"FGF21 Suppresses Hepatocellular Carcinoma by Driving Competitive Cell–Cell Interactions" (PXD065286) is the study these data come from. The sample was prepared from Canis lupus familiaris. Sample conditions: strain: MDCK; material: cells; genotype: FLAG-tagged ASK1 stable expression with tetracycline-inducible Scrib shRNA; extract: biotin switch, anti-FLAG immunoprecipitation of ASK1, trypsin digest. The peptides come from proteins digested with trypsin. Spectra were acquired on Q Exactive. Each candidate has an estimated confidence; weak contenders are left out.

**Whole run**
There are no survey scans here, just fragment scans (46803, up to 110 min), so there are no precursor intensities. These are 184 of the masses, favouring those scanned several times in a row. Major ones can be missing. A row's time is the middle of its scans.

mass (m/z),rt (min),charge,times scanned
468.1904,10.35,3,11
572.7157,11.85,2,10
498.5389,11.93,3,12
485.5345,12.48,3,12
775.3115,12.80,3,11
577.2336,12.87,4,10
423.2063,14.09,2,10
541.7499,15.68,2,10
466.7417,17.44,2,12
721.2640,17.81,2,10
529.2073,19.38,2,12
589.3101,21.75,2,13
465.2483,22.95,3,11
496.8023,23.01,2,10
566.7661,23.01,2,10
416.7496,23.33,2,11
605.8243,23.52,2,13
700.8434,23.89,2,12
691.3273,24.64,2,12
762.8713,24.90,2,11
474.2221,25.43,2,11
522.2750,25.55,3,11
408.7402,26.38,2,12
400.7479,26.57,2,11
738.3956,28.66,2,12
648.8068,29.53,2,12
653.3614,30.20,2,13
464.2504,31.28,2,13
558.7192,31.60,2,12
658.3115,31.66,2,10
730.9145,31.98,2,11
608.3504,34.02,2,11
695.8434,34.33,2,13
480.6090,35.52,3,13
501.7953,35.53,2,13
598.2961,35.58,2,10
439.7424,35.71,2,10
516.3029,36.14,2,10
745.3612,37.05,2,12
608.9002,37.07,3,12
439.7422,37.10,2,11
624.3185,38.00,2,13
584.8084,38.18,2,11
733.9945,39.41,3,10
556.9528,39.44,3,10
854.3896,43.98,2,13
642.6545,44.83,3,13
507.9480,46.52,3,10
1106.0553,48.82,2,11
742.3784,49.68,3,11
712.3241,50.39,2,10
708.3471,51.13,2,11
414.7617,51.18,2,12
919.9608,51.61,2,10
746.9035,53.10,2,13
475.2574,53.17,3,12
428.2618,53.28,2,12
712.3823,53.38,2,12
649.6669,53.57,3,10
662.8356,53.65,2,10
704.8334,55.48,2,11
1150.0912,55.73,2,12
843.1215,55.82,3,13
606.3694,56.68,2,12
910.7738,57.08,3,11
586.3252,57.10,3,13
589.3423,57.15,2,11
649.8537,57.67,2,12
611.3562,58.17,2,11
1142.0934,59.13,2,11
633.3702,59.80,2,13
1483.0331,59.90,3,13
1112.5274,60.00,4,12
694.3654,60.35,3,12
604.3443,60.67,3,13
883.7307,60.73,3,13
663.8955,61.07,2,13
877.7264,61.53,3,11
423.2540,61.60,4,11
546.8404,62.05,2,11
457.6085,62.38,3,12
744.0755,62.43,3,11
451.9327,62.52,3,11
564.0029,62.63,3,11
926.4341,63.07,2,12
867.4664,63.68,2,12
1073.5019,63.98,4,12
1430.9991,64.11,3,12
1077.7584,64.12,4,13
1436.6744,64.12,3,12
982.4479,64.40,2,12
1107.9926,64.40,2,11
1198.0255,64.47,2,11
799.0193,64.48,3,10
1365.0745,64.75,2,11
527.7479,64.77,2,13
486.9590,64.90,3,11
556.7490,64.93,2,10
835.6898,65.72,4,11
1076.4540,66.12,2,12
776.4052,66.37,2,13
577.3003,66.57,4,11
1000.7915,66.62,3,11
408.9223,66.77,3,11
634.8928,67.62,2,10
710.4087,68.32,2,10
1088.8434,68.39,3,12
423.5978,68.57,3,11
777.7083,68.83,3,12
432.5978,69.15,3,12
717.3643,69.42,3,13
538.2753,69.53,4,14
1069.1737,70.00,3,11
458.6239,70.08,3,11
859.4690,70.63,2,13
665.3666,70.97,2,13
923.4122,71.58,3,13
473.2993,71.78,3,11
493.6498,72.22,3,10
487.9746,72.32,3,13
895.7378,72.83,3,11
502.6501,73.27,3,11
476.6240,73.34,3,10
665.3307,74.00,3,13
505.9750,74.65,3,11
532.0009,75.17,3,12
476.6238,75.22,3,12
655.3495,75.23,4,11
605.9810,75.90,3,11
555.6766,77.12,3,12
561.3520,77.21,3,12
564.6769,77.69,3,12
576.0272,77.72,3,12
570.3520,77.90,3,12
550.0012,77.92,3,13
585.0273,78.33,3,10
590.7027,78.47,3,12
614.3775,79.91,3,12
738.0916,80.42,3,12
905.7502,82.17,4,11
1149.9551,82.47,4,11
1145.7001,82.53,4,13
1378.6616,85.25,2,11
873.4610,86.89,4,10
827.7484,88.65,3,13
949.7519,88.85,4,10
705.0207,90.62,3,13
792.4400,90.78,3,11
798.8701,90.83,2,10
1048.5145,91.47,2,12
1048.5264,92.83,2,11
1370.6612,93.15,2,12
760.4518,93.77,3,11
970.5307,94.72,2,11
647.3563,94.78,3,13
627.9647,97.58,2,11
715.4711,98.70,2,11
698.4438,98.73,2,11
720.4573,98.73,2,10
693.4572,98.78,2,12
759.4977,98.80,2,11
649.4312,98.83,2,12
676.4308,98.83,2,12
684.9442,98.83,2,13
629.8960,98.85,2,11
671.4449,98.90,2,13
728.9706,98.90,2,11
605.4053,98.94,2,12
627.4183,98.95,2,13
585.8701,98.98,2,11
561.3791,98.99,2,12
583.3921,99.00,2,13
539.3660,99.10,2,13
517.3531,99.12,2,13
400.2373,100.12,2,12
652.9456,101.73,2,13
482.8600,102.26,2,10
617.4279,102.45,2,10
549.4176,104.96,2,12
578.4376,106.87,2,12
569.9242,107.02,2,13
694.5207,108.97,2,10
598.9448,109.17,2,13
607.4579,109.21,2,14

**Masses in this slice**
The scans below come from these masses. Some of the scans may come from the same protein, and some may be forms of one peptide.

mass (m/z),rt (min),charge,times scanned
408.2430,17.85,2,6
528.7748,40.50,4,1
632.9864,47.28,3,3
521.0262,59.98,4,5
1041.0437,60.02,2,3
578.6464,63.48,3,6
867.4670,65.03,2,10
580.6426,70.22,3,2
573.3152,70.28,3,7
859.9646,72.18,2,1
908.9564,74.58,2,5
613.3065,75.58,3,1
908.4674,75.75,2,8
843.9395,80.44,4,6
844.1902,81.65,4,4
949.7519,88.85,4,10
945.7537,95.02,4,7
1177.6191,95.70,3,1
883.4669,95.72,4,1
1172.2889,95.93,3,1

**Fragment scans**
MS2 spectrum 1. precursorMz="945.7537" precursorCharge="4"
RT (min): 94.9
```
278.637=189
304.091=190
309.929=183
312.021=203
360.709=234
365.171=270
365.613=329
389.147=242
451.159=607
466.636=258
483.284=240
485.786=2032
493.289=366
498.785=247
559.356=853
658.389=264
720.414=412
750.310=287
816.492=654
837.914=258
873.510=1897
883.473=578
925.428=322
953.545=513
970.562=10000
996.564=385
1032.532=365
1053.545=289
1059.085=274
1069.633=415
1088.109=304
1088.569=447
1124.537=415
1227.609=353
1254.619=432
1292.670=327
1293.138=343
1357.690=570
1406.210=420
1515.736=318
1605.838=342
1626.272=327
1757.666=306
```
Putative peptide: HKNIVQYLGSFSENGFIKIFMEQVPGGSLSALLR
Chance of being right: 90%
Lower-ranked matches: none found
Protein: mitogen-activated protein kinase kinase kinase (MAP3K5, A0A8C0RVK6)
Ion assignments: y5 559.356 | y8 816.492 | y9 873.510 | y10 970.562 | y10(2+) 485.786 | y11 1069.633 | b4 493.289 | b6 720.414 | b6(2+) 360.709 | b7 883.473 | b8 996.564 | b8(2+) 498.785 | b15(2+) 837.914 | b19(2+) 1088.569 | y10-NH3 953.545 | b12-NH3 1357.690 | int. MEQ 389.147

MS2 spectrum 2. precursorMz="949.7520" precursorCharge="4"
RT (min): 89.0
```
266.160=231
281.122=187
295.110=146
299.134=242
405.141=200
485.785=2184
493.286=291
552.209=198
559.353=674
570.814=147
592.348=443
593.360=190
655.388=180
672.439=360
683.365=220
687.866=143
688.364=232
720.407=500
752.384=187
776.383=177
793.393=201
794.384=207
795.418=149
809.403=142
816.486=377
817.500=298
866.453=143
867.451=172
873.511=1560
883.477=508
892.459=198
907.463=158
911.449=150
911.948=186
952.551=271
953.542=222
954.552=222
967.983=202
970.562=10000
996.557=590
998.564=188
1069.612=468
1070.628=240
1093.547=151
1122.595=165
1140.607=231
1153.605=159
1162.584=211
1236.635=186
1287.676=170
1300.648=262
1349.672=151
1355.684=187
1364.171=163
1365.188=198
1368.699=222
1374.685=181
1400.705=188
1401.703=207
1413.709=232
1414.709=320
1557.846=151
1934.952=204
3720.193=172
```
Relative to scan 1, the neutral mass is about 15.99 Da heavier. Shared peaks include scan 1's b7, b8, y5, y8, y9, y10, y10(2+) and y11.
Putative peptide: HKNIVQYLGSFSENGFIKIFM[Oxidation]EQVPGGSLSALLR
Chance of being right: 99%
Lower-ranked matches: none found
Protein: mitogen-activated protein kinase kinase kinase (MAP3K5, A0A8C0RVK6)
Ion assignments: y5 559.353 | y6 672.439 | y8 816.486 | y9 873.511 | y10 970.562 | y10(2+) 485.785 | y11 1069.612 | y16(2+) 867.451 | y26(2+) 1400.705 | b2 266.160 | b4 493.286 | b5 592.348 | b6 720.407 | b7 883.477 | b8 996.557 | b10 1140.607 | b10(2+) 570.814 | b11 1287.676 | b12 1374.685 | b12(2+) 687.866 | b13(2+) 752.384 | b14(2+) 809.403 | b16(2+) 911.449 | b17 1934.952 | b17(2+) 967.983 | b18(3+) 688.364 | b23(2+) 1364.171 | b24(2+) 1413.709 | y10-H2O 952.551 | y10-NH3 953.542 | b7-NH3 866.453 | b10-H2O 1122.595 | b20-NH3(2+) 1153.605 | b23-NH3(2+) 1355.684 | int. FM[Oxidation] 295.110 | int. PGGS 299.134 | int. M[Oxidation]EQ 405.141 | int. FM[Oxidation]EQ 552.209 | b16(2+) M+1 911.948 | y10-NH3 M+1 954.552

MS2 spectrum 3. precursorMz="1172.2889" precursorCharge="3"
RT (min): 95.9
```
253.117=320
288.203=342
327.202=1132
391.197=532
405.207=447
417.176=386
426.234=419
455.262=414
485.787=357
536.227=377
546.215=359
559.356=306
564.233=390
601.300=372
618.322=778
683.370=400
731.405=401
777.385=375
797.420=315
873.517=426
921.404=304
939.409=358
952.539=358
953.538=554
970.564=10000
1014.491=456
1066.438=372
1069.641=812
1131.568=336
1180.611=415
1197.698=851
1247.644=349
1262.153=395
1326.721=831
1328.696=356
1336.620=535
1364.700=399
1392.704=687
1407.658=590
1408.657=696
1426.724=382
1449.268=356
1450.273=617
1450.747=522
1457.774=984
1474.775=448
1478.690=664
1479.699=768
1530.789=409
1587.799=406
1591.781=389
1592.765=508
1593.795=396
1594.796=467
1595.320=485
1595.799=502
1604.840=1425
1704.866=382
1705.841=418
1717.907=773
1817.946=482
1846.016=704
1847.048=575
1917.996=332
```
Compared with scan 1, this peptide measures about 265.14 Da lighter. The peaks in common include scan 1's y5, y9, y10, y10(2+) and y11. Moved by the same mass: that scan's b6 to 455.262 (b4 here), b7 to 618.322 (b5 here).
Putative peptide: NIVQYLGSFSENGFIKIFMEQVPGGSLSALLR
Chance of being right: 90%
Lower-ranked matches: none found
Protein: mitogen-activated protein kinase kinase kinase (MAP3K5, A0A8C0RVK6)
Ion assignments: y2 288.203 | y5 559.356 | y9 873.517 | y10 970.564 | y10(2+) 485.787 | y11 1069.641 | y12 1197.698 | y13 1326.721 | y14 1457.774 | y15 1604.840 | y16 1717.907 | y17 1846.016 | y26(2+) 1392.704 | y27(2+) 1449.268 | y28(2+) 1530.789 | y29(2+) 1594.796 | b3 327.202 | b4 455.262 | b5 618.322 | b6 731.405 | y10-H2O 952.539 | y10-NH3 953.538 | y15-NH3 1587.799 | b5-NH3 601.300 | int. VQY 391.197
Further peaks fit a co-eluting peptide: AFESEPSLQSGINYAVLLLAAGHQFESSFELR (3+), giving y8 1014.491 | y11 1336.620 | y12 1407.658 | y13 1478.690 | y14 1591.781 | y15 1704.866 | y16 1817.946

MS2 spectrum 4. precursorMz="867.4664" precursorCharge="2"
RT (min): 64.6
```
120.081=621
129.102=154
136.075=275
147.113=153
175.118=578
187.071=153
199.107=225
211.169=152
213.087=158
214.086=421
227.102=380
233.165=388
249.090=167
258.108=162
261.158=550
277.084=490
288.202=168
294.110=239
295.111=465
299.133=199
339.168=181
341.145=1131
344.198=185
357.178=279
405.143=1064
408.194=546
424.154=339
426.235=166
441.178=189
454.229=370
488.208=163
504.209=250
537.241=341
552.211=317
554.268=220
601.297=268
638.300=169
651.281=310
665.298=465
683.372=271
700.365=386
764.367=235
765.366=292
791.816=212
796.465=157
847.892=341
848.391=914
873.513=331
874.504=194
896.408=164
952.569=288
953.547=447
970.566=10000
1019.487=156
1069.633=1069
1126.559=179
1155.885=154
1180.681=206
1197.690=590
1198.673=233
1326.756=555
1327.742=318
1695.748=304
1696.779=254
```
Relative to scan 2, the neutral mass is about 2062.06 Da lighter. The peaks in common include scan 2's y9, y10 and y11.
Putative peptide: IFM[Oxidation]EQVPGGSLSALLR
Chance of being right: 99%
Lower-ranked matches: none found
Protein: mitogen-activated protein kinase kinase kinase (MAP3K5, A0A8C0RVK6)
Ion assignments: y1 175.118 | y2 288.202 | y9 873.513 | y10 970.566 | y11 1069.633 | y12 1197.690 | b2 261.158 | b3 408.194 | b4 537.241 | b5 665.298 | b6 764.367 | y10-NH3 953.547 | b3-CH4SO 344.198 | b5-CH4SO 601.297 | b6-CH4SO 700.365 | a2 233.165 | int. M[Oxidation]E-CO 249.090 | int. EQ 258.108 | int. M[Oxidation]E 277.084 | int. FM[Oxidation] 295.111 | int. PGGS 299.133 | int. EQV-H2O 339.168 | int. EQV 357.178 | int. M[Oxidation]EQ 405.143 | int. FM[Oxidation]E 424.154 | int. EQVP 454.229 | int. M[Oxidation]EQV 504.209 | int. FM[Oxidation]EQ 552.211 | F immonium 120.081

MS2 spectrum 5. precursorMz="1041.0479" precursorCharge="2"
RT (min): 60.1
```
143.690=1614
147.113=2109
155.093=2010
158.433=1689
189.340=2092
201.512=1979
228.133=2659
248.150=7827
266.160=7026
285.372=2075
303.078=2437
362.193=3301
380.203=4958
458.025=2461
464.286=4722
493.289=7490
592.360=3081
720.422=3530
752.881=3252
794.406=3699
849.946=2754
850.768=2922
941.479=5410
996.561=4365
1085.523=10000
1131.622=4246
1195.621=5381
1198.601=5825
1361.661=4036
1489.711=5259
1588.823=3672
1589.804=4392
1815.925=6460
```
Relative to scan 1, this peptide measures about 1698.90 Da lighter. Recurring here: that scan's b4, b6 and b8.
Putative peptide: HKNIVQYLGSFSENGFIK
Chance of being right: 99%
Lower-ranked matches: none found
Protein: mitogen-activated protein kinase kinase kinase (MAP3K5, A0A8C0RVK6)
Ion assignments: y1 147.113 | y4 464.286 | y7 794.406 | y8 941.479 | y10 1085.523 | y11 1198.601 | y12 1361.661 | y13 1489.711 | y14 1588.823 | y16 1815.925 | b2 266.160 | b3 380.203 | b4 493.289 | b5 592.360 | b6 720.422 | b8 996.561 | b2-H2O 248.150 | b3-H2O 362.193 | int. NI 228.133

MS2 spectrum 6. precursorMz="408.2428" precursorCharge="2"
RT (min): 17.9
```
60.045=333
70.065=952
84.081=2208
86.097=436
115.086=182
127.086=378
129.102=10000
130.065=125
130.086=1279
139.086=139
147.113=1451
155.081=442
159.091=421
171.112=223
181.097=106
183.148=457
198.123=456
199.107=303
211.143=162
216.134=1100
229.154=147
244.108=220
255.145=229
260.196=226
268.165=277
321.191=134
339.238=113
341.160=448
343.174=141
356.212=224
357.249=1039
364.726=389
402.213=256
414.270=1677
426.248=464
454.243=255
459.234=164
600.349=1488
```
Putative peptide: SKWGPLK
Chance of being right: 50%
Lower-ranked matches: SKWGPIK, 50%
Protein: mitogen-activated protein kinase kinase kinase (MAP3K5, A0A8C0RVK6)
Ion assignments (best match): y1 147.113 | y2 260.196 | y3 357.249 | y4 414.270 | y5 600.349 | y6(2+) 364.726 | b2 216.134 | b3 402.213 | b4 459.234 | y1-H2O 129.102 | y1-NH3 130.086 | y3-H2O 339.238 | y6-NH3(2+) 356.212 | b2-H2O 198.123 | b2-NH3 199.107 | a1 60.045 | int. GP-CO 127.086 | int. GP 155.081 | int. PL-CO 183.148 | int. PL 211.143 | int. WG 244.108 | int. GPL 268.165 | int. WGP 341.160 | int. WGPL 454.243 | P immonium 70.065 | K-NH3 immonium 84.081 | L/I immonium 86.097 | W immonium 159.091

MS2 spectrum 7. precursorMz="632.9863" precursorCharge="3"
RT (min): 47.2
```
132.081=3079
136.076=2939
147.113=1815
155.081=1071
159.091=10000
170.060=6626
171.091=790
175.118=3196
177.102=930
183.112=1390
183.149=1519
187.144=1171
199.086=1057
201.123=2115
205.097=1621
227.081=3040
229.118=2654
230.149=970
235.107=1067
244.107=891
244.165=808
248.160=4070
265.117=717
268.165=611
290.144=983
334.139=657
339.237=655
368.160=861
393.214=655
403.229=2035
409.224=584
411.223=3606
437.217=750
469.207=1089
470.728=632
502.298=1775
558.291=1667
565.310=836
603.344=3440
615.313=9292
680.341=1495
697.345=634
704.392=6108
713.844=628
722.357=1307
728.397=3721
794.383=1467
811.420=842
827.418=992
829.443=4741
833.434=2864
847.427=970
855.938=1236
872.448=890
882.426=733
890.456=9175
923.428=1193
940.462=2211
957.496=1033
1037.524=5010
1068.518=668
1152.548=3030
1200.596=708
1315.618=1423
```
Putative peptide: WGPLKDNEQTIGFYTK
Chance of being right: 99%
Lower-ranked matches: none found
Protein: mitogen-activated protein kinase kinase kinase (MAP3K5, A0A8C0RVK6)
Ion assignments: y1 147.113 | y2 248.160 | y3 411.223 | y4 558.291 | y5 615.313 | y6 728.397 | y7 829.443 | y8 957.496 | y10 1200.596 | y11 1315.618 | y12(2+) 722.357 | y14(2+) 827.418 | y15(2+) 855.938 | b2 244.107 | b8(2+) 470.728 | b9 1068.518 | y2-H2O 230.149 | y3-H2O 393.214 | y12-NH3(2+) 713.844 | y15-NH3(2+) 847.427 | b5-NH3 565.310 | b6-NH3 680.341 | b7-NH3 794.383 | b8-NH3 923.428 | int. GP 155.081 | int. GF-CO 177.102 | int. GF 205.097 | int. YT 265.117 | int. GPL 268.165 | int. PLK 339.237 | int. GFY 368.160 | int. GFYT 469.207 | int. PLKDNE 697.345 | Y immonium 136.076 | W immonium 159.091
Further peaks fit a co-eluting peptide: LDFGETTVLDR (2+), giving y1 175.118 | b2 229.118 | y2 290.144 | y3 403.229 | y4 502.298 | y5 603.344 | y6 704.392 | y7 833.434 | y8 890.456 | y9 1037.524 | y10 1152.548

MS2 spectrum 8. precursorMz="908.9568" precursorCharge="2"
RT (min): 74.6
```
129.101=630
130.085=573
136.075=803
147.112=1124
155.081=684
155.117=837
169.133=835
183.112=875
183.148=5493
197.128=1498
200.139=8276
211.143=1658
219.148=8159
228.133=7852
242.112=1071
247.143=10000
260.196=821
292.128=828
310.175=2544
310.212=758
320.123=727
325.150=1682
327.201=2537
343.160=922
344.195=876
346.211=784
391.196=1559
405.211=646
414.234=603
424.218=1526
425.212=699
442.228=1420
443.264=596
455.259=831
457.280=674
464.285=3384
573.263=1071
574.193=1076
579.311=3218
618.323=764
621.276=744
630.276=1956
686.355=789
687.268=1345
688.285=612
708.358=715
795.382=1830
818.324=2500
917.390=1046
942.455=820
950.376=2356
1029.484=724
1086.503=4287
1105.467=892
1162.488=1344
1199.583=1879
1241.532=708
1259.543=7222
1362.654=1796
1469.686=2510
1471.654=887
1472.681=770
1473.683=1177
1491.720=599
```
Compared with scan 3, this peptide measures about 1697.95 Da lighter. Shared peaks include that scan's b3, b4 and b5.
Putative peptide: NIVQYLGSFSEN[Deamidated]GFIK
Chance of being right: 99%
Lower-ranked matches: none found
Protein: mitogen-activated protein kinase kinase kinase (MAP3K5, A0A8C0RVK6)
Ion assignments: y1 147.112 | y2 260.196 | y4 464.285 | y5 579.311 | y6 708.358 | y7 795.382 | y8 942.455 | y9 1029.484 | y10 1086.503 | y11 1199.583 | y12 1362.654 | b2 228.133 | b3 327.201 | b4 455.259 | b5 618.323 | y1-H2O 129.101 | y1-NH3 130.085 | y13-NH3 1473.683 | b3-NH3 310.175 | a2 200.139 | int. GSF 292.128 | int. N[Deamidated]GF 320.123 | int. VQY 391.196 | int. QYL 405.211 | Y immonium 136.075

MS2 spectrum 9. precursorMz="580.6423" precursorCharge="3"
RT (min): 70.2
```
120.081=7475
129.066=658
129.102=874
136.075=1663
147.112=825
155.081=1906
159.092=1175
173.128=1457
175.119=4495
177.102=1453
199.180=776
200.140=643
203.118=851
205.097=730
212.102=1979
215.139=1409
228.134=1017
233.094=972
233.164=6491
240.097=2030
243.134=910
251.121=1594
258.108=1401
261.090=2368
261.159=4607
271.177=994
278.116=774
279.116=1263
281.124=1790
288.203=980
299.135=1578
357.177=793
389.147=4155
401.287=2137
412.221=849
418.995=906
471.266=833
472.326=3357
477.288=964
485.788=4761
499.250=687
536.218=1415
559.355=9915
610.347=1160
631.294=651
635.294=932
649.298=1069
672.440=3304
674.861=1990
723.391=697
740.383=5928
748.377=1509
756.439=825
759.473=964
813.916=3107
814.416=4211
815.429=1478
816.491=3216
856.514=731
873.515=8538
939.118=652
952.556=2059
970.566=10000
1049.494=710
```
Putative peptide: no confident match

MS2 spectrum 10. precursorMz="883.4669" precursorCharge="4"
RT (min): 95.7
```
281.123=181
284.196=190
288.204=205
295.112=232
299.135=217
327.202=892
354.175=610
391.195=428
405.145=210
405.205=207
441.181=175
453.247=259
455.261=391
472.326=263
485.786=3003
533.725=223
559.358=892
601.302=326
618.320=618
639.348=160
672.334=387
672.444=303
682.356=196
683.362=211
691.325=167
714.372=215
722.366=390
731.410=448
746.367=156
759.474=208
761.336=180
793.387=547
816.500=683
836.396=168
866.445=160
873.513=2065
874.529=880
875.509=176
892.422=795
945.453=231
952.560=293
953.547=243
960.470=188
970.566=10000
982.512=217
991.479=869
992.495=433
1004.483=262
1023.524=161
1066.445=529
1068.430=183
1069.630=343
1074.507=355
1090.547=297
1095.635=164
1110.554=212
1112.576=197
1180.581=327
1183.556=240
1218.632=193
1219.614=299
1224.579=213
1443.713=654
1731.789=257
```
Compared with scan 3, the neutral mass is about 15.99 Da heavier. The peaks in common include scan 3's b5, b6, y2, y5, y9, y10, y10(2+) and y11.
Putative peptide: NIVQYLGSFSENGFIKIFM[Oxidation]EQVPGGSLSALLR
Chance of being right: 90%
Lower-ranked matches: none found
Protein: mitogen-activated protein kinase kinase kinase (MAP3K5, A0A8C0RVK6)
Ion assignments: y2 288.204 | y4 472.326 | y5 559.358 | y6 672.444 | y7 759.474 | y8 816.500 | y9 873.513 | y10 970.566 | y10(2+) 485.786 | y11 1069.630 | b3 327.202 | b4 455.261 | b5 618.320 | b6 731.410 | y10-H2O 952.560 | y10-NH3 953.547 | b5-NH3 601.302 | b6-NH3 714.372 | int. FM[Oxidation] 295.112 | int. PGGS 299.135 | int. VQY 391.195 | int. M[Oxidation]EQ 405.145

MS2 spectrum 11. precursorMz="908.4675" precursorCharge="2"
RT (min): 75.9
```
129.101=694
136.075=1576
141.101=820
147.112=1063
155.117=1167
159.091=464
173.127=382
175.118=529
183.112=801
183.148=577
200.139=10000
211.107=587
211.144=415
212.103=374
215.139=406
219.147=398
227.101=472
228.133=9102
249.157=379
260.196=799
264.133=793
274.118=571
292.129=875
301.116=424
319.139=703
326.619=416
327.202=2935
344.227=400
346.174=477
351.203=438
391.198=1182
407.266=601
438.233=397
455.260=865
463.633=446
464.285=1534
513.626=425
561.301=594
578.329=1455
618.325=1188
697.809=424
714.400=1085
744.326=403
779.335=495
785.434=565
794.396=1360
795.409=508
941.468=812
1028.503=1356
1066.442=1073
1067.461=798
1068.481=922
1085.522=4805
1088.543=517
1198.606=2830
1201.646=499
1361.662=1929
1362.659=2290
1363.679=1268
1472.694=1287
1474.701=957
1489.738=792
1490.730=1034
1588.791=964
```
Compared with scan 8, the neutral mass is about 0.98 Da lighter. The peaks in common include that scan's b2, b3, b4, b5, y1, y2 and y4. Moved by the same mass: that scan's y5 to 578.329, y7 to 794.396, y8 to 941.468, y9 to 1028.503, y10 to 1085.522.
Putative peptide: NIVQYLGSFSENGFIK
Chance of being right: 99%
Lower-ranked matches: none found
Protein: mitogen-activated protein kinase kinase kinase (MAP3K5, A0A8C0RVK6)
Ion assignments: y1 147.112 | y2 260.196 | y3 407.266 | y4 464.285 | y5 578.329 | y7 794.396 | y8 941.468 | y9 1028.503 | y10 1085.522 | y11 1198.606 | y12 1361.662 | y13 1489.738 | y14 1588.791 | b2 228.133 | b3 327.202 | b4 455.260 | b5 618.325 | y1-H2O 129.101 | y5-NH3 561.301 | y13-NH3 1472.694 | b2-NH3 211.107 | b4-NH3 438.233 | a2 200.139 | int. QY-CO 264.133 | int. QY 292.129 | int. NGF 319.139 | int. VQY 391.198 | Y immonium 136.075 | y12 M+1 1362.659 | y13 M+1 1490.730

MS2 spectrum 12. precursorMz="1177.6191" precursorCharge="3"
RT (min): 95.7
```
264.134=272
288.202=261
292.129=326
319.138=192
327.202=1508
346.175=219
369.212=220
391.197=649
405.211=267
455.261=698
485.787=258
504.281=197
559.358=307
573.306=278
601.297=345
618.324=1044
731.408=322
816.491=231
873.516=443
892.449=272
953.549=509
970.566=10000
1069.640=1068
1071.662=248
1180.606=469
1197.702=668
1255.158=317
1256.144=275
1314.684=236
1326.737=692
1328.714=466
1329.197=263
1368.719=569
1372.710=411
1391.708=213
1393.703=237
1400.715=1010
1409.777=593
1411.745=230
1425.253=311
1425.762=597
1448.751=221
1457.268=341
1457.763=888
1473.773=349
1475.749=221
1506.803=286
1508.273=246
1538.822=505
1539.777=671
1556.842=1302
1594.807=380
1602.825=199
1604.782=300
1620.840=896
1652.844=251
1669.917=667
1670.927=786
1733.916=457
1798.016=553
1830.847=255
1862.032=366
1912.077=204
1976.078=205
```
The same neutral mass as scan 10, at another charge and at about the same time. Shared peaks include that scan's b6, y2, y5, y8, y9, y10, y10(2+) and y11.
Putative peptide: NIVQYLGSFSENGFIKIFM[Oxidation]EQVPGGSLSALLR
Chance of being right: 99%
Lower-ranked matches: none found
Protein: mitogen-activated protein kinase kinase kinase (MAP3K5, A0A8C0RVK6)
Ion assignments: y2 288.202 | y5 559.358 | y8 816.491 | y9 873.516 | y10 970.566 | y10(2+) 485.787 | y11 1069.640 | y12 1197.702 | y13 1326.737 | y14 1473.773 | y15 1620.840 | y16 1733.916 | y17 1862.032 | y23(2+) 1255.158 | y24(2+) 1328.714 | y26(2+) 1400.715 | y27(2+) 1457.268 | y29(2+) 1602.825 | b3 327.202 | b4 455.261 | b5 618.324 | b6 731.408 | y10-NH3 953.549 | y14-CH4SO 1409.777 | y15-CH4SO 1556.842 | y16-CH4SO 1669.917 | y17-CH4SO 1798.016 | y26-CH4SO(2+) 1368.719 | y26-H2O(2+) 1391.708 | y27-NH3(2+) 1448.751 | b5-NH3 601.297 | int. QY-CO 264.134 | int. QY 292.129 | int. NGF 319.138 | int. VQY 391.197 | int. QYL 405.211 | int. IVQY 504.281 | y27(2+) M+1 1457.763 | y16-CH4SO M+1 1670.927

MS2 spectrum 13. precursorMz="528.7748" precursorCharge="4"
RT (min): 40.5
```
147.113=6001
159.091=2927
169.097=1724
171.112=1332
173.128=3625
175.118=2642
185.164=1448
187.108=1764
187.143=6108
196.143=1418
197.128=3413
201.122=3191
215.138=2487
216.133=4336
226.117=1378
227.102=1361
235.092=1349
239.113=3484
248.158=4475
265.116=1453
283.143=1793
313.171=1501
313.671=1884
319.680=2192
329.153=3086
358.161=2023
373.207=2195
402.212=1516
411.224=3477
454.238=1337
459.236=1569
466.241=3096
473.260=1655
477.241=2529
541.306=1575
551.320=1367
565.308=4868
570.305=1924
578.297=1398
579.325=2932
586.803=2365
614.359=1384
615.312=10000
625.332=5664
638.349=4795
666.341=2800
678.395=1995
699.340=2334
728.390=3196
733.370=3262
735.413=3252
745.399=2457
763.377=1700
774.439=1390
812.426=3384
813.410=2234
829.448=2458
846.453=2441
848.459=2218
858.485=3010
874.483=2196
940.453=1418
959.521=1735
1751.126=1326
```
Compared with scan 7, the neutral mass is about 215.13 Da heavier. The peaks in common include scan 7's y1, y2, y3, y5, y6 and y7. Shifted by that mass, divided by the ion's charge: scan 7's b2 to 459.236 (b4 here), b8(2+) to 578.297 (b10(2+) here).
Putative peptide: SKWGPLKDNEQTIGFYTK
Chance of being right: 99%
Lower-ranked matches: none found
Protein: mitogen-activated protein kinase kinase kinase (MAP3K5, A0A8C0RVK6)
Ion assignments: y1 147.113 | y2 248.158 | y3 411.224 | y5 615.312 | y6 728.390 | y7 829.448 | b2 216.133 | b3 402.212 | b4 459.236 | b10(2+) 578.297 | y7-NH3 812.426 | y16-NH3(2+) 940.453 | W immonium 159.091

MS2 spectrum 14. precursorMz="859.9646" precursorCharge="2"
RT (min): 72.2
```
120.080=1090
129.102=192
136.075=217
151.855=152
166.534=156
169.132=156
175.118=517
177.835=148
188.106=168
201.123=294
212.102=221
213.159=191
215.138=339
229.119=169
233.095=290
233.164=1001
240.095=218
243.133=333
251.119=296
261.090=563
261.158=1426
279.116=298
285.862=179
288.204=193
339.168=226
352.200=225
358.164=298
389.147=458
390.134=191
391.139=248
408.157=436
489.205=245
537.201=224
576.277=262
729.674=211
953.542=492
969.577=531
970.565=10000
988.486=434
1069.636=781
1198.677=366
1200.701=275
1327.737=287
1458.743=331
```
Against scan 4, this peptide measures about 15.00 Da lighter. Recurring here: scan 4's b2, y1, y2, y10 and y11.
Putative peptide: IFMEQ[Deamidated]VPGGSLSALLR
Chance of being right: 90%
Lower-ranked matches: none found
Protein: mitogen-activated protein kinase kinase kinase (MAP3K5, A0A8C0RVK6)
Ion assignments: y1 175.118 | y2 288.204 | y10 970.565 | y11 1069.636 | y12 1198.677 | y13 1327.737 | y14 1458.743 | b2 261.158 | y10-NH3 953.542 | a2 233.164 | int. SL 201.123 | int. PGG 212.102 | int. Q[Deamidated]V 229.119 | int. ME-CO 233.095 | int. FM-CO 251.119 | int. ME 261.090 | int. FM 279.116 | int. MEQ[Deamidated] 390.134 | int. FME 408.157 | int. FMEQ[Deamidated] 537.201 | F immonium 120.080

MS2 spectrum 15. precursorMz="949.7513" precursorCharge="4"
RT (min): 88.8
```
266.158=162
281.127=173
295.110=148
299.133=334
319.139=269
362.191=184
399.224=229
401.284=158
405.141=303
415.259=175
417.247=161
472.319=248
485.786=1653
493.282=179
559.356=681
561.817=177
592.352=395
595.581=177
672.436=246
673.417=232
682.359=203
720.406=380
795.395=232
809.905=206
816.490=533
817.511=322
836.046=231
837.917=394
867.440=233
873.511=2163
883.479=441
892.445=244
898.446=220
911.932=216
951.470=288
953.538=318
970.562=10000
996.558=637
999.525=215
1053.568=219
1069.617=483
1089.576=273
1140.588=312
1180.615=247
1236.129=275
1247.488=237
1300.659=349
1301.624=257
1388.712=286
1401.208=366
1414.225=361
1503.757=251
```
Same precursor as scan 2 and at about the same time. The peaks in common include scan 2's b10, y5, y6, y8, y9, y10, y10(2+) and y11.
Putative peptide: HKNIVQYLGSFSENGFIKIFM[Oxidation]EQVPGGSLSALLR
Chance of being right: 99%
Lower-ranked matches: none found
Protein: mitogen-activated protein kinase kinase kinase (MAP3K5, A0A8C0RVK6)
Ion assignments: y3 401.284 | y4 472.319 | y5 559.356 | y6 672.436 | y8 816.490 | y9 873.511 | y10 970.562 | y10(2+) 485.786 | y11 1069.617 | b2 266.158 | b4 493.282 | b5 592.352 | b6 720.406 | b7 883.479 | b8 996.558 | b9 1053.568 | b10 1140.588 | b13 1503.757 | b15(2+) 837.917 | y10-NH3 953.538 | b3-H2O 362.191 | b10-H2O(2+) 561.817 | int. FM[Oxidation] 295.110 | int. PGGS 299.133 | int. NGF 319.139 | int. M[Oxidation]EQ 405.141

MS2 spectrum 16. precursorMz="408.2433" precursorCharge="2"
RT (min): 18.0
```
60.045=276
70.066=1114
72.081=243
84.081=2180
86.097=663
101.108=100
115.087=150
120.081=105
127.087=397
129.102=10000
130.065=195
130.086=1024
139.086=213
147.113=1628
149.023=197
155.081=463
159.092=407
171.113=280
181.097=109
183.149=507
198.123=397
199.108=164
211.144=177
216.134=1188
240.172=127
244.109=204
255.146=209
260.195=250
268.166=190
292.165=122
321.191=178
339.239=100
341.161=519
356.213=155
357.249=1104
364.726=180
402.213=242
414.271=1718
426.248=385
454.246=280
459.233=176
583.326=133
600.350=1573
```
Putative peptide: SKWGPLK
Chance of being right: 50%
Lower-ranked matches: SKWGPIK, 50%
Protein: mitogen-activated protein kinase kinase kinase (MAP3K5, A0A8C0RVK6)
Ion assignments (best match): y1 147.113 | y2 260.195 | y3 357.249 | y4 414.271 | y5 600.350 | y6(2+) 364.726 | b2 216.134 | b3 402.213 | b4 459.233 | y1-H2O 129.102 | y1-NH3 130.086 | y3-H2O 339.239 | y5-NH3 583.326 | y5-NH3(2+) 292.165 | y6-NH3(2+) 356.213 | b2-H2O 198.123 | b2-NH3 199.108 | a1 60.045 | int. GP-CO 127.087 | int. GP 155.081 | int. PL-CO 183.149 | int. PL 211.144 | int. WG 244.109 | int. GPL 268.166 | int. WGP 341.161 | int. WGPL 454.246 | P immonium 70.066 | K-NH3 immonium 84.081 | L/I immonium 86.097 | K immonium 101.108 | W immonium 159.092

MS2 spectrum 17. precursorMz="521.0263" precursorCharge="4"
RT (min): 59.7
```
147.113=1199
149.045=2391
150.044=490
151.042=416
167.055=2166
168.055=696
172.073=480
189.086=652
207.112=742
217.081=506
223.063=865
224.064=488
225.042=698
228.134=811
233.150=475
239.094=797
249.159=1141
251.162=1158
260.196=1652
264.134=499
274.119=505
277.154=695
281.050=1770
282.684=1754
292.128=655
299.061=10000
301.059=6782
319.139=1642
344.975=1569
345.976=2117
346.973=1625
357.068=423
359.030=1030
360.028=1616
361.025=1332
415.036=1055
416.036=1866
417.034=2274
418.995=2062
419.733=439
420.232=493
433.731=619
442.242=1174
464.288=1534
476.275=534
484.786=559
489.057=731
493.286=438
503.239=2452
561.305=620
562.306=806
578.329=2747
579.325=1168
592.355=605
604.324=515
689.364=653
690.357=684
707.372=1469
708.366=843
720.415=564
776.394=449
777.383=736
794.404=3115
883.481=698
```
Same neutral mass as scan 5, at another charge and at about the same time. Shared peaks include that scan's b4, b5, b6, y1, y4 and y7.
Putative peptide: HKNIVQYLGSFSENGFIK
Chance of being right: 99%
Lower-ranked matches: none found
Protein: mitogen-activated protein kinase kinase kinase (MAP3K5, A0A8C0RVK6)
Ion assignments: y1 147.113 | y2 260.196 | y4 464.288 | y5 578.329 | y6 707.372 | y7 794.404 | b4 493.286 | b5 592.355 | b6 720.415 | b7 883.481 | b7(2+) 442.242 | y5-NH3 561.305 | y6-H2O 689.364 | y7-H2O 776.394 | y7-NH3 777.383 | b7-NH3(2+) 433.731 | int. GSF-H2O 274.119 | int. GSF 292.128 | int. NGF 319.139

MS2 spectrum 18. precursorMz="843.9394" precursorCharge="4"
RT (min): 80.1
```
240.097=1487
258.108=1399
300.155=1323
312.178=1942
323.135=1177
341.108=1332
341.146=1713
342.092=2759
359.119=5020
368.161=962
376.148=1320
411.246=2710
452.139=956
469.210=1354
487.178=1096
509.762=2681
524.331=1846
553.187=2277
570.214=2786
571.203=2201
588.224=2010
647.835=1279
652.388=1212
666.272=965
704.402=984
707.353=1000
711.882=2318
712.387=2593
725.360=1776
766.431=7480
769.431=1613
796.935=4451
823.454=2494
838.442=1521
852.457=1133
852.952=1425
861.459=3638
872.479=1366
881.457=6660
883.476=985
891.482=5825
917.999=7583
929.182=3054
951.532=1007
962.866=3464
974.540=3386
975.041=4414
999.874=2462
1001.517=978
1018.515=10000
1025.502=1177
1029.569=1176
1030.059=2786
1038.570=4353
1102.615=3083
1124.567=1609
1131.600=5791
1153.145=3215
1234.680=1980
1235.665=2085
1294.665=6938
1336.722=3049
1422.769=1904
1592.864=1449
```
Putative peptide: DNEQTIGFYTKQILEGLKYLHDNQIVHR
Chance of being right: 99%
Lower-ranked matches: none found
Protein: mitogen-activated protein kinase kinase kinase (MAP3K5, A0A8C0RVK6)
Ion assignments: y2 312.178 | y3 411.246 | y4 524.331 | y5 652.388 | y6 766.431 | y7 881.457 | y8 1018.515 | y8(2+) 509.762 | y9 1131.600 | y10 1294.665 | y10(2+) 647.835 | y11 1422.769 | y11(2+) 711.882 | y13 1592.864 | y13(2+) 796.935 | y14(2+) 861.459 | y15(2+) 917.999 | y16(2+) 974.540 | y17(2+) 1038.570 | y18(2+) 1102.615 | y19(2+) 1153.145 | y20(2+) 1234.680 | y20(3+) 823.454 | y21(3+) 872.479 | y22(2+) 1336.722 | y22(3+) 891.482 | y23(3+) 929.182 | y24(3+) 962.866 | b3 359.119 | b4 487.178 | b5 588.224 | y14-H2O(2+) 852.457 | y14-NH3(2+) 852.952 | y17-H2O(2+) 1029.569 | y17-NH3(2+) 1030.059 | b3-H2O 341.108 | b3-NH3 342.092 | b5-H2O 570.214 | b5-NH3 571.203 | int. EQ-H2O 240.097 | int. EQ 258.108 | int. LEG 300.155 | int. GFY 368.161 | int. GFYT 469.210 | y11(2+) M+1 712.387 | y16(2+) M+1 975.041

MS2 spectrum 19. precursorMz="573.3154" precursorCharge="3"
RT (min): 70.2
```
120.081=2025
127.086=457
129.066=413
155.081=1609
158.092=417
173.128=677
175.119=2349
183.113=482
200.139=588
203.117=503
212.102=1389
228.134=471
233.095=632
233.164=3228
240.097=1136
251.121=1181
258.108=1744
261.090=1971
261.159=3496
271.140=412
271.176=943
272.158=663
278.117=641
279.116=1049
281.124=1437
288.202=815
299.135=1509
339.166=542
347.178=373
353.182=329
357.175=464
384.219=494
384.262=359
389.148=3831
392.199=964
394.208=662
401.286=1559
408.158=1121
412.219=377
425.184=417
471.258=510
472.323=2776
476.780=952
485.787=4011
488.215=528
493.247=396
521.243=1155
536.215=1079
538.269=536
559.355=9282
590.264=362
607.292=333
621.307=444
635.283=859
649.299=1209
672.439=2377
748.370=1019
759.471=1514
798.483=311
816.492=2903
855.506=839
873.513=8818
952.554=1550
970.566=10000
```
Relative to scan 14, the neutral mass is about 0.99 Da lighter. Shared peaks include that scan's b2, y1, y2 and y10.
Putative peptide: IFMEQVPGGSLSALLR
Chance of being right: 99%
Lower-ranked matches: none found
Protein: mitogen-activated protein kinase kinase kinase (MAP3K5, A0A8C0RVK6)
Ion assignments: y1 175.119 | y2 288.202 | y3 401.286 | y4 472.323 | y5 559.355 | y6 672.439 | y7 759.471 | y8 816.492 | y9 873.513 | y10 970.566 | y10(2+) 485.787 | b2 261.159 | b3 392.199 | b4 521.243 | b5 649.299 | b6 748.370 | y1-NH3 158.092 | y2-NH3 271.176 | y3-NH3 384.262 | y8-H2O 798.483 | y9-H2O 855.506 | y10-H2O 952.554 | y10-H2O(2+) 476.780 | a2 233.164 | a4 493.247 | a5 621.307 | int. PG-CO 127.086 | int. PG 155.081 | int. QV-CO 200.139 | int. PGG 212.102 | int. QV 228.134 | int. ME-CO 233.095 | int. EQ-H2O 240.097 | int. FM-CO 251.121 | int. EQ 258.108 | int. ME 261.090 | int. LSA 272.158 | int. FM 279.116 | int. PGGS 299.135 | int. EQV-H2O 339.166 | int. EQV 357.175 | int. MEQ 389.148 | int. FME 408.158 | int. PGGSL 412.219 | int. MEQV 488.215 | int. FMEQ 536.215 | F immonium 120.081

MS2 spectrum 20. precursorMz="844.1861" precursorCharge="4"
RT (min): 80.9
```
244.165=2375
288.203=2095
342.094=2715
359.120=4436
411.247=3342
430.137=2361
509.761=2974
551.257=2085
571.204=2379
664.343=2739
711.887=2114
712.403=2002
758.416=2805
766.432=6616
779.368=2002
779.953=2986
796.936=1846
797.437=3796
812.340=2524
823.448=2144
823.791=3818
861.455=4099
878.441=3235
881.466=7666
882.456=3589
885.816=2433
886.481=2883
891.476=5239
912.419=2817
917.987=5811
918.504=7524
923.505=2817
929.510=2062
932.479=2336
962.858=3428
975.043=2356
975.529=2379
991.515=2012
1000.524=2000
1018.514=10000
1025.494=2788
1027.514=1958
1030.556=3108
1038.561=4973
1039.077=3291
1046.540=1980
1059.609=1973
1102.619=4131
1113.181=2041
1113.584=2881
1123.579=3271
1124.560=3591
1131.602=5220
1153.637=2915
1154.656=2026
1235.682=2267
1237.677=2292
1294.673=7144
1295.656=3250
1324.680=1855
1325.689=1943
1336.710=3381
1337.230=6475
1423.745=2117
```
Putative peptide: DNEQ[Deamidated]TIGFYTKQILEGLKYLHDNQIVHR
Chance of being right: 40%
Lower-ranked matches: DNEQTIGFYTKQILEGLKYLHDNQIVHR selected as M+1, 30%; DNEQTIGFYTKQ[Deamidated]ILEGLKYLHDNQIVHR, 15%
Protein: mitogen-activated protein kinase kinase kinase (MAP3K5, A0A8C0RVK6)
Ion assignments (best match): y3 411.247 | y6 766.432 | y7 881.466 | y8 1018.514 | y8(2+) 509.761 | y9 1131.602 | y10 1294.673 | y11(2+) 711.887 | y13(2+) 796.936 | y14(2+) 861.455 | y15(2+) 917.987 | y17(2+) 1038.561 | y18(2+) 1102.619 | y20(3+) 823.448 | y22(2+) 1336.710 | y22(3+) 891.476 | y24(3+) 962.858 | b3 359.120 | y8-H2O 1000.524 | y9-H2O 1113.584 | b3-NH3 342.094 | b5-H2O 571.204 | b22-H2O(2+) 1295.656

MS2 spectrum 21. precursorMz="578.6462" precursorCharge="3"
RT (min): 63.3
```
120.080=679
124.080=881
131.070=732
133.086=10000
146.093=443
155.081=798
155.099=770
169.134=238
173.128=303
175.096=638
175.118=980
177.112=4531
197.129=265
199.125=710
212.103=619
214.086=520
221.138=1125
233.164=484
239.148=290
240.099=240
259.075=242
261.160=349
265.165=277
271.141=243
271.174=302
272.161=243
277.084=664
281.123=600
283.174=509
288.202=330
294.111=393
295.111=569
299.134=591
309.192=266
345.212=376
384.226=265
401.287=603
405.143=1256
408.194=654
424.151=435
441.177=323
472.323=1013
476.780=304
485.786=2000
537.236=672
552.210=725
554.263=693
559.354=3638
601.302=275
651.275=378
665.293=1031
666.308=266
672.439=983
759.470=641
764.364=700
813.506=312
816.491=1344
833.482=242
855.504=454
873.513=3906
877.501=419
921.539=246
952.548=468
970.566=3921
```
Same neutral mass as scan 4, in a different charge state. The peaks in common include scan 4's b3, b4, b5, b6, y1, y2, y9 and y10.
Putative peptide: IFM[Oxidation]EQVPGGSLSALLR
Chance of being right: 99%
Lower-ranked matches: none found
Protein: mitogen-activated protein kinase kinase kinase (MAP3K5, A0A8C0RVK6)
Ion assignments: y1 175.118 | y2 288.202 | y3 401.287 | y4 472.323 | y5 559.354 | y6 672.439 | y7 759.470 | y8 816.491 | y9 873.513 | y10 970.566 | y10(2+) 485.786 | b2 261.160 | b3 408.194 | b4 537.236 | b5 665.293 | b6 764.364 | y2-NH3 271.174 | y9-H2O 855.504 | y10-H2O 952.548 | y10-H2O(2+) 476.780 | a2 233.164 | int. PG 155.081 | int. VP-CO 169.134 | int. VP 197.129 | int. PGG 212.103 | int. M[Oxidation]E-H2O 259.075 | int. LSA 272.161 | int. M[Oxidation]E 277.084 | int. FM[Oxidation] 295.111 | int. PGGS 299.134 | int. M[Oxidation]EQ 405.143 | int. FM[Oxidation]E 424.151 | int. FM[Oxidation]EQ 552.210 | F immonium 120.080

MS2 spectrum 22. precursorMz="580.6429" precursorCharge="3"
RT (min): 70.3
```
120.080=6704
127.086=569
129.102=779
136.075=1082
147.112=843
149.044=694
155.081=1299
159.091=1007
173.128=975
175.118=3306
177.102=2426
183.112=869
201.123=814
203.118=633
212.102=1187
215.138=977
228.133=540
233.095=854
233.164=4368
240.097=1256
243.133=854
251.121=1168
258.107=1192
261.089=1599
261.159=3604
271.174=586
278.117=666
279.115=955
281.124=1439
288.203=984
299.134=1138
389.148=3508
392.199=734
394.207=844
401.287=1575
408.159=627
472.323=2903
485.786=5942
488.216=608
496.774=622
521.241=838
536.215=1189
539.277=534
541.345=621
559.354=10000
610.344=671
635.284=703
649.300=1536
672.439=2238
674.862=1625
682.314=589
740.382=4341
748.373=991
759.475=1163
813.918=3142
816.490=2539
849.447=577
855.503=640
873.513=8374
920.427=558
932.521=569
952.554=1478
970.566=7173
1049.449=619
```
Putative peptide: no confident match

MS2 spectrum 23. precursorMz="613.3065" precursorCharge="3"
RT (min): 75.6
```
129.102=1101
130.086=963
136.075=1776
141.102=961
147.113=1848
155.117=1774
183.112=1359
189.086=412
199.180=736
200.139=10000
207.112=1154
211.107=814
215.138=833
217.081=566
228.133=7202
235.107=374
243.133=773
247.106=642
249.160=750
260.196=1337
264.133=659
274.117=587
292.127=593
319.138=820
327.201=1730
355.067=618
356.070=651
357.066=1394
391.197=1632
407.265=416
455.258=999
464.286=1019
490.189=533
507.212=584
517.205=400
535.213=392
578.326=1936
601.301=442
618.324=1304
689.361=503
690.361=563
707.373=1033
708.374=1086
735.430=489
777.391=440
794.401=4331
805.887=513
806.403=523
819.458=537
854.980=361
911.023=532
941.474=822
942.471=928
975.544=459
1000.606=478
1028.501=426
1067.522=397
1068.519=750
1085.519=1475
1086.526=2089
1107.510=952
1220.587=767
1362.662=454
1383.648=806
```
Putative peptide: no peptide assigned

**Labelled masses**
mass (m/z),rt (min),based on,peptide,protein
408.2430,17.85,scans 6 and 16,SKWGPLK (I or L uncertain),MAP3K5
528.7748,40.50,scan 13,SKWGPLKDNEQTIGFYTK,MAP3K5
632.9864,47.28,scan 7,WGPLKDNEQTIGFYTK,MAP3K5
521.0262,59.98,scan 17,HKNIVQYLGSFSENGFIK,MAP3K5
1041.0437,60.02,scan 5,HKNIVQYLGSFSENGFIK,MAP3K5
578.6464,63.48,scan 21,IFM[Oxidation]EQVPGGSLSALLR,MAP3K5
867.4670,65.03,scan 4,IFM[Oxidation]EQVPGGSLSALLR,MAP3K5
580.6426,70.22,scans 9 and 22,not assigned,-
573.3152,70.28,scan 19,IFMEQVPGGSLSALLR,MAP3K5
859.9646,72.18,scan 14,IFMEQ[Deamidated]VPGGSLSALLR,MAP3K5
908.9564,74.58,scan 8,NIVQYLGSFSEN[Deamidated]GFIK,MAP3K5
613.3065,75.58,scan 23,not assigned,-
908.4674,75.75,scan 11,NIVQYLGSFSENGFIK,MAP3K5
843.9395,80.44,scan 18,DNEQTIGFYTKQILEGLKYLHDNQIVHR,MAP3K5
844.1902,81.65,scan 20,DNEQ[Deamidated]TIGFYTKQILEGLKYLHDNQIVHR (modification uncertain),MAP3K5
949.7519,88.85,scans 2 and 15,HKNIVQYLGSFSENGFIKIFM[Oxidation]EQVPGGSLSALLR,MAP3K5
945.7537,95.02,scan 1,HKNIVQYLGSFSENGFIKIFMEQVPGGSLSALLR,MAP3K5
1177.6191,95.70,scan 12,NIVQYLGSFSENGFIKIFM[Oxidation]EQVPGGSLSALLR,MAP3K5
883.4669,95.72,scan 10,NIVQYLGSFSENGFIKIFM[Oxidation]EQVPGGSLSALLR,MAP3K5
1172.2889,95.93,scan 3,NIVQYLGSFSENGFIKIFMEQVPGGSLSALLR,MAP3K5

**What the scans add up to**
- Scans 1, 2, 3, 4, 5, 6, 7, 8, 10, 11, 12, 13, 14, 15, 16, 17, 18, 19, 20 and 21: 9 peptides of mitogen-activated protein kinase kinase kinase (MAP3K5, A0A8C0RVK6). These scans cover residues 726-794 of its 1366 residues.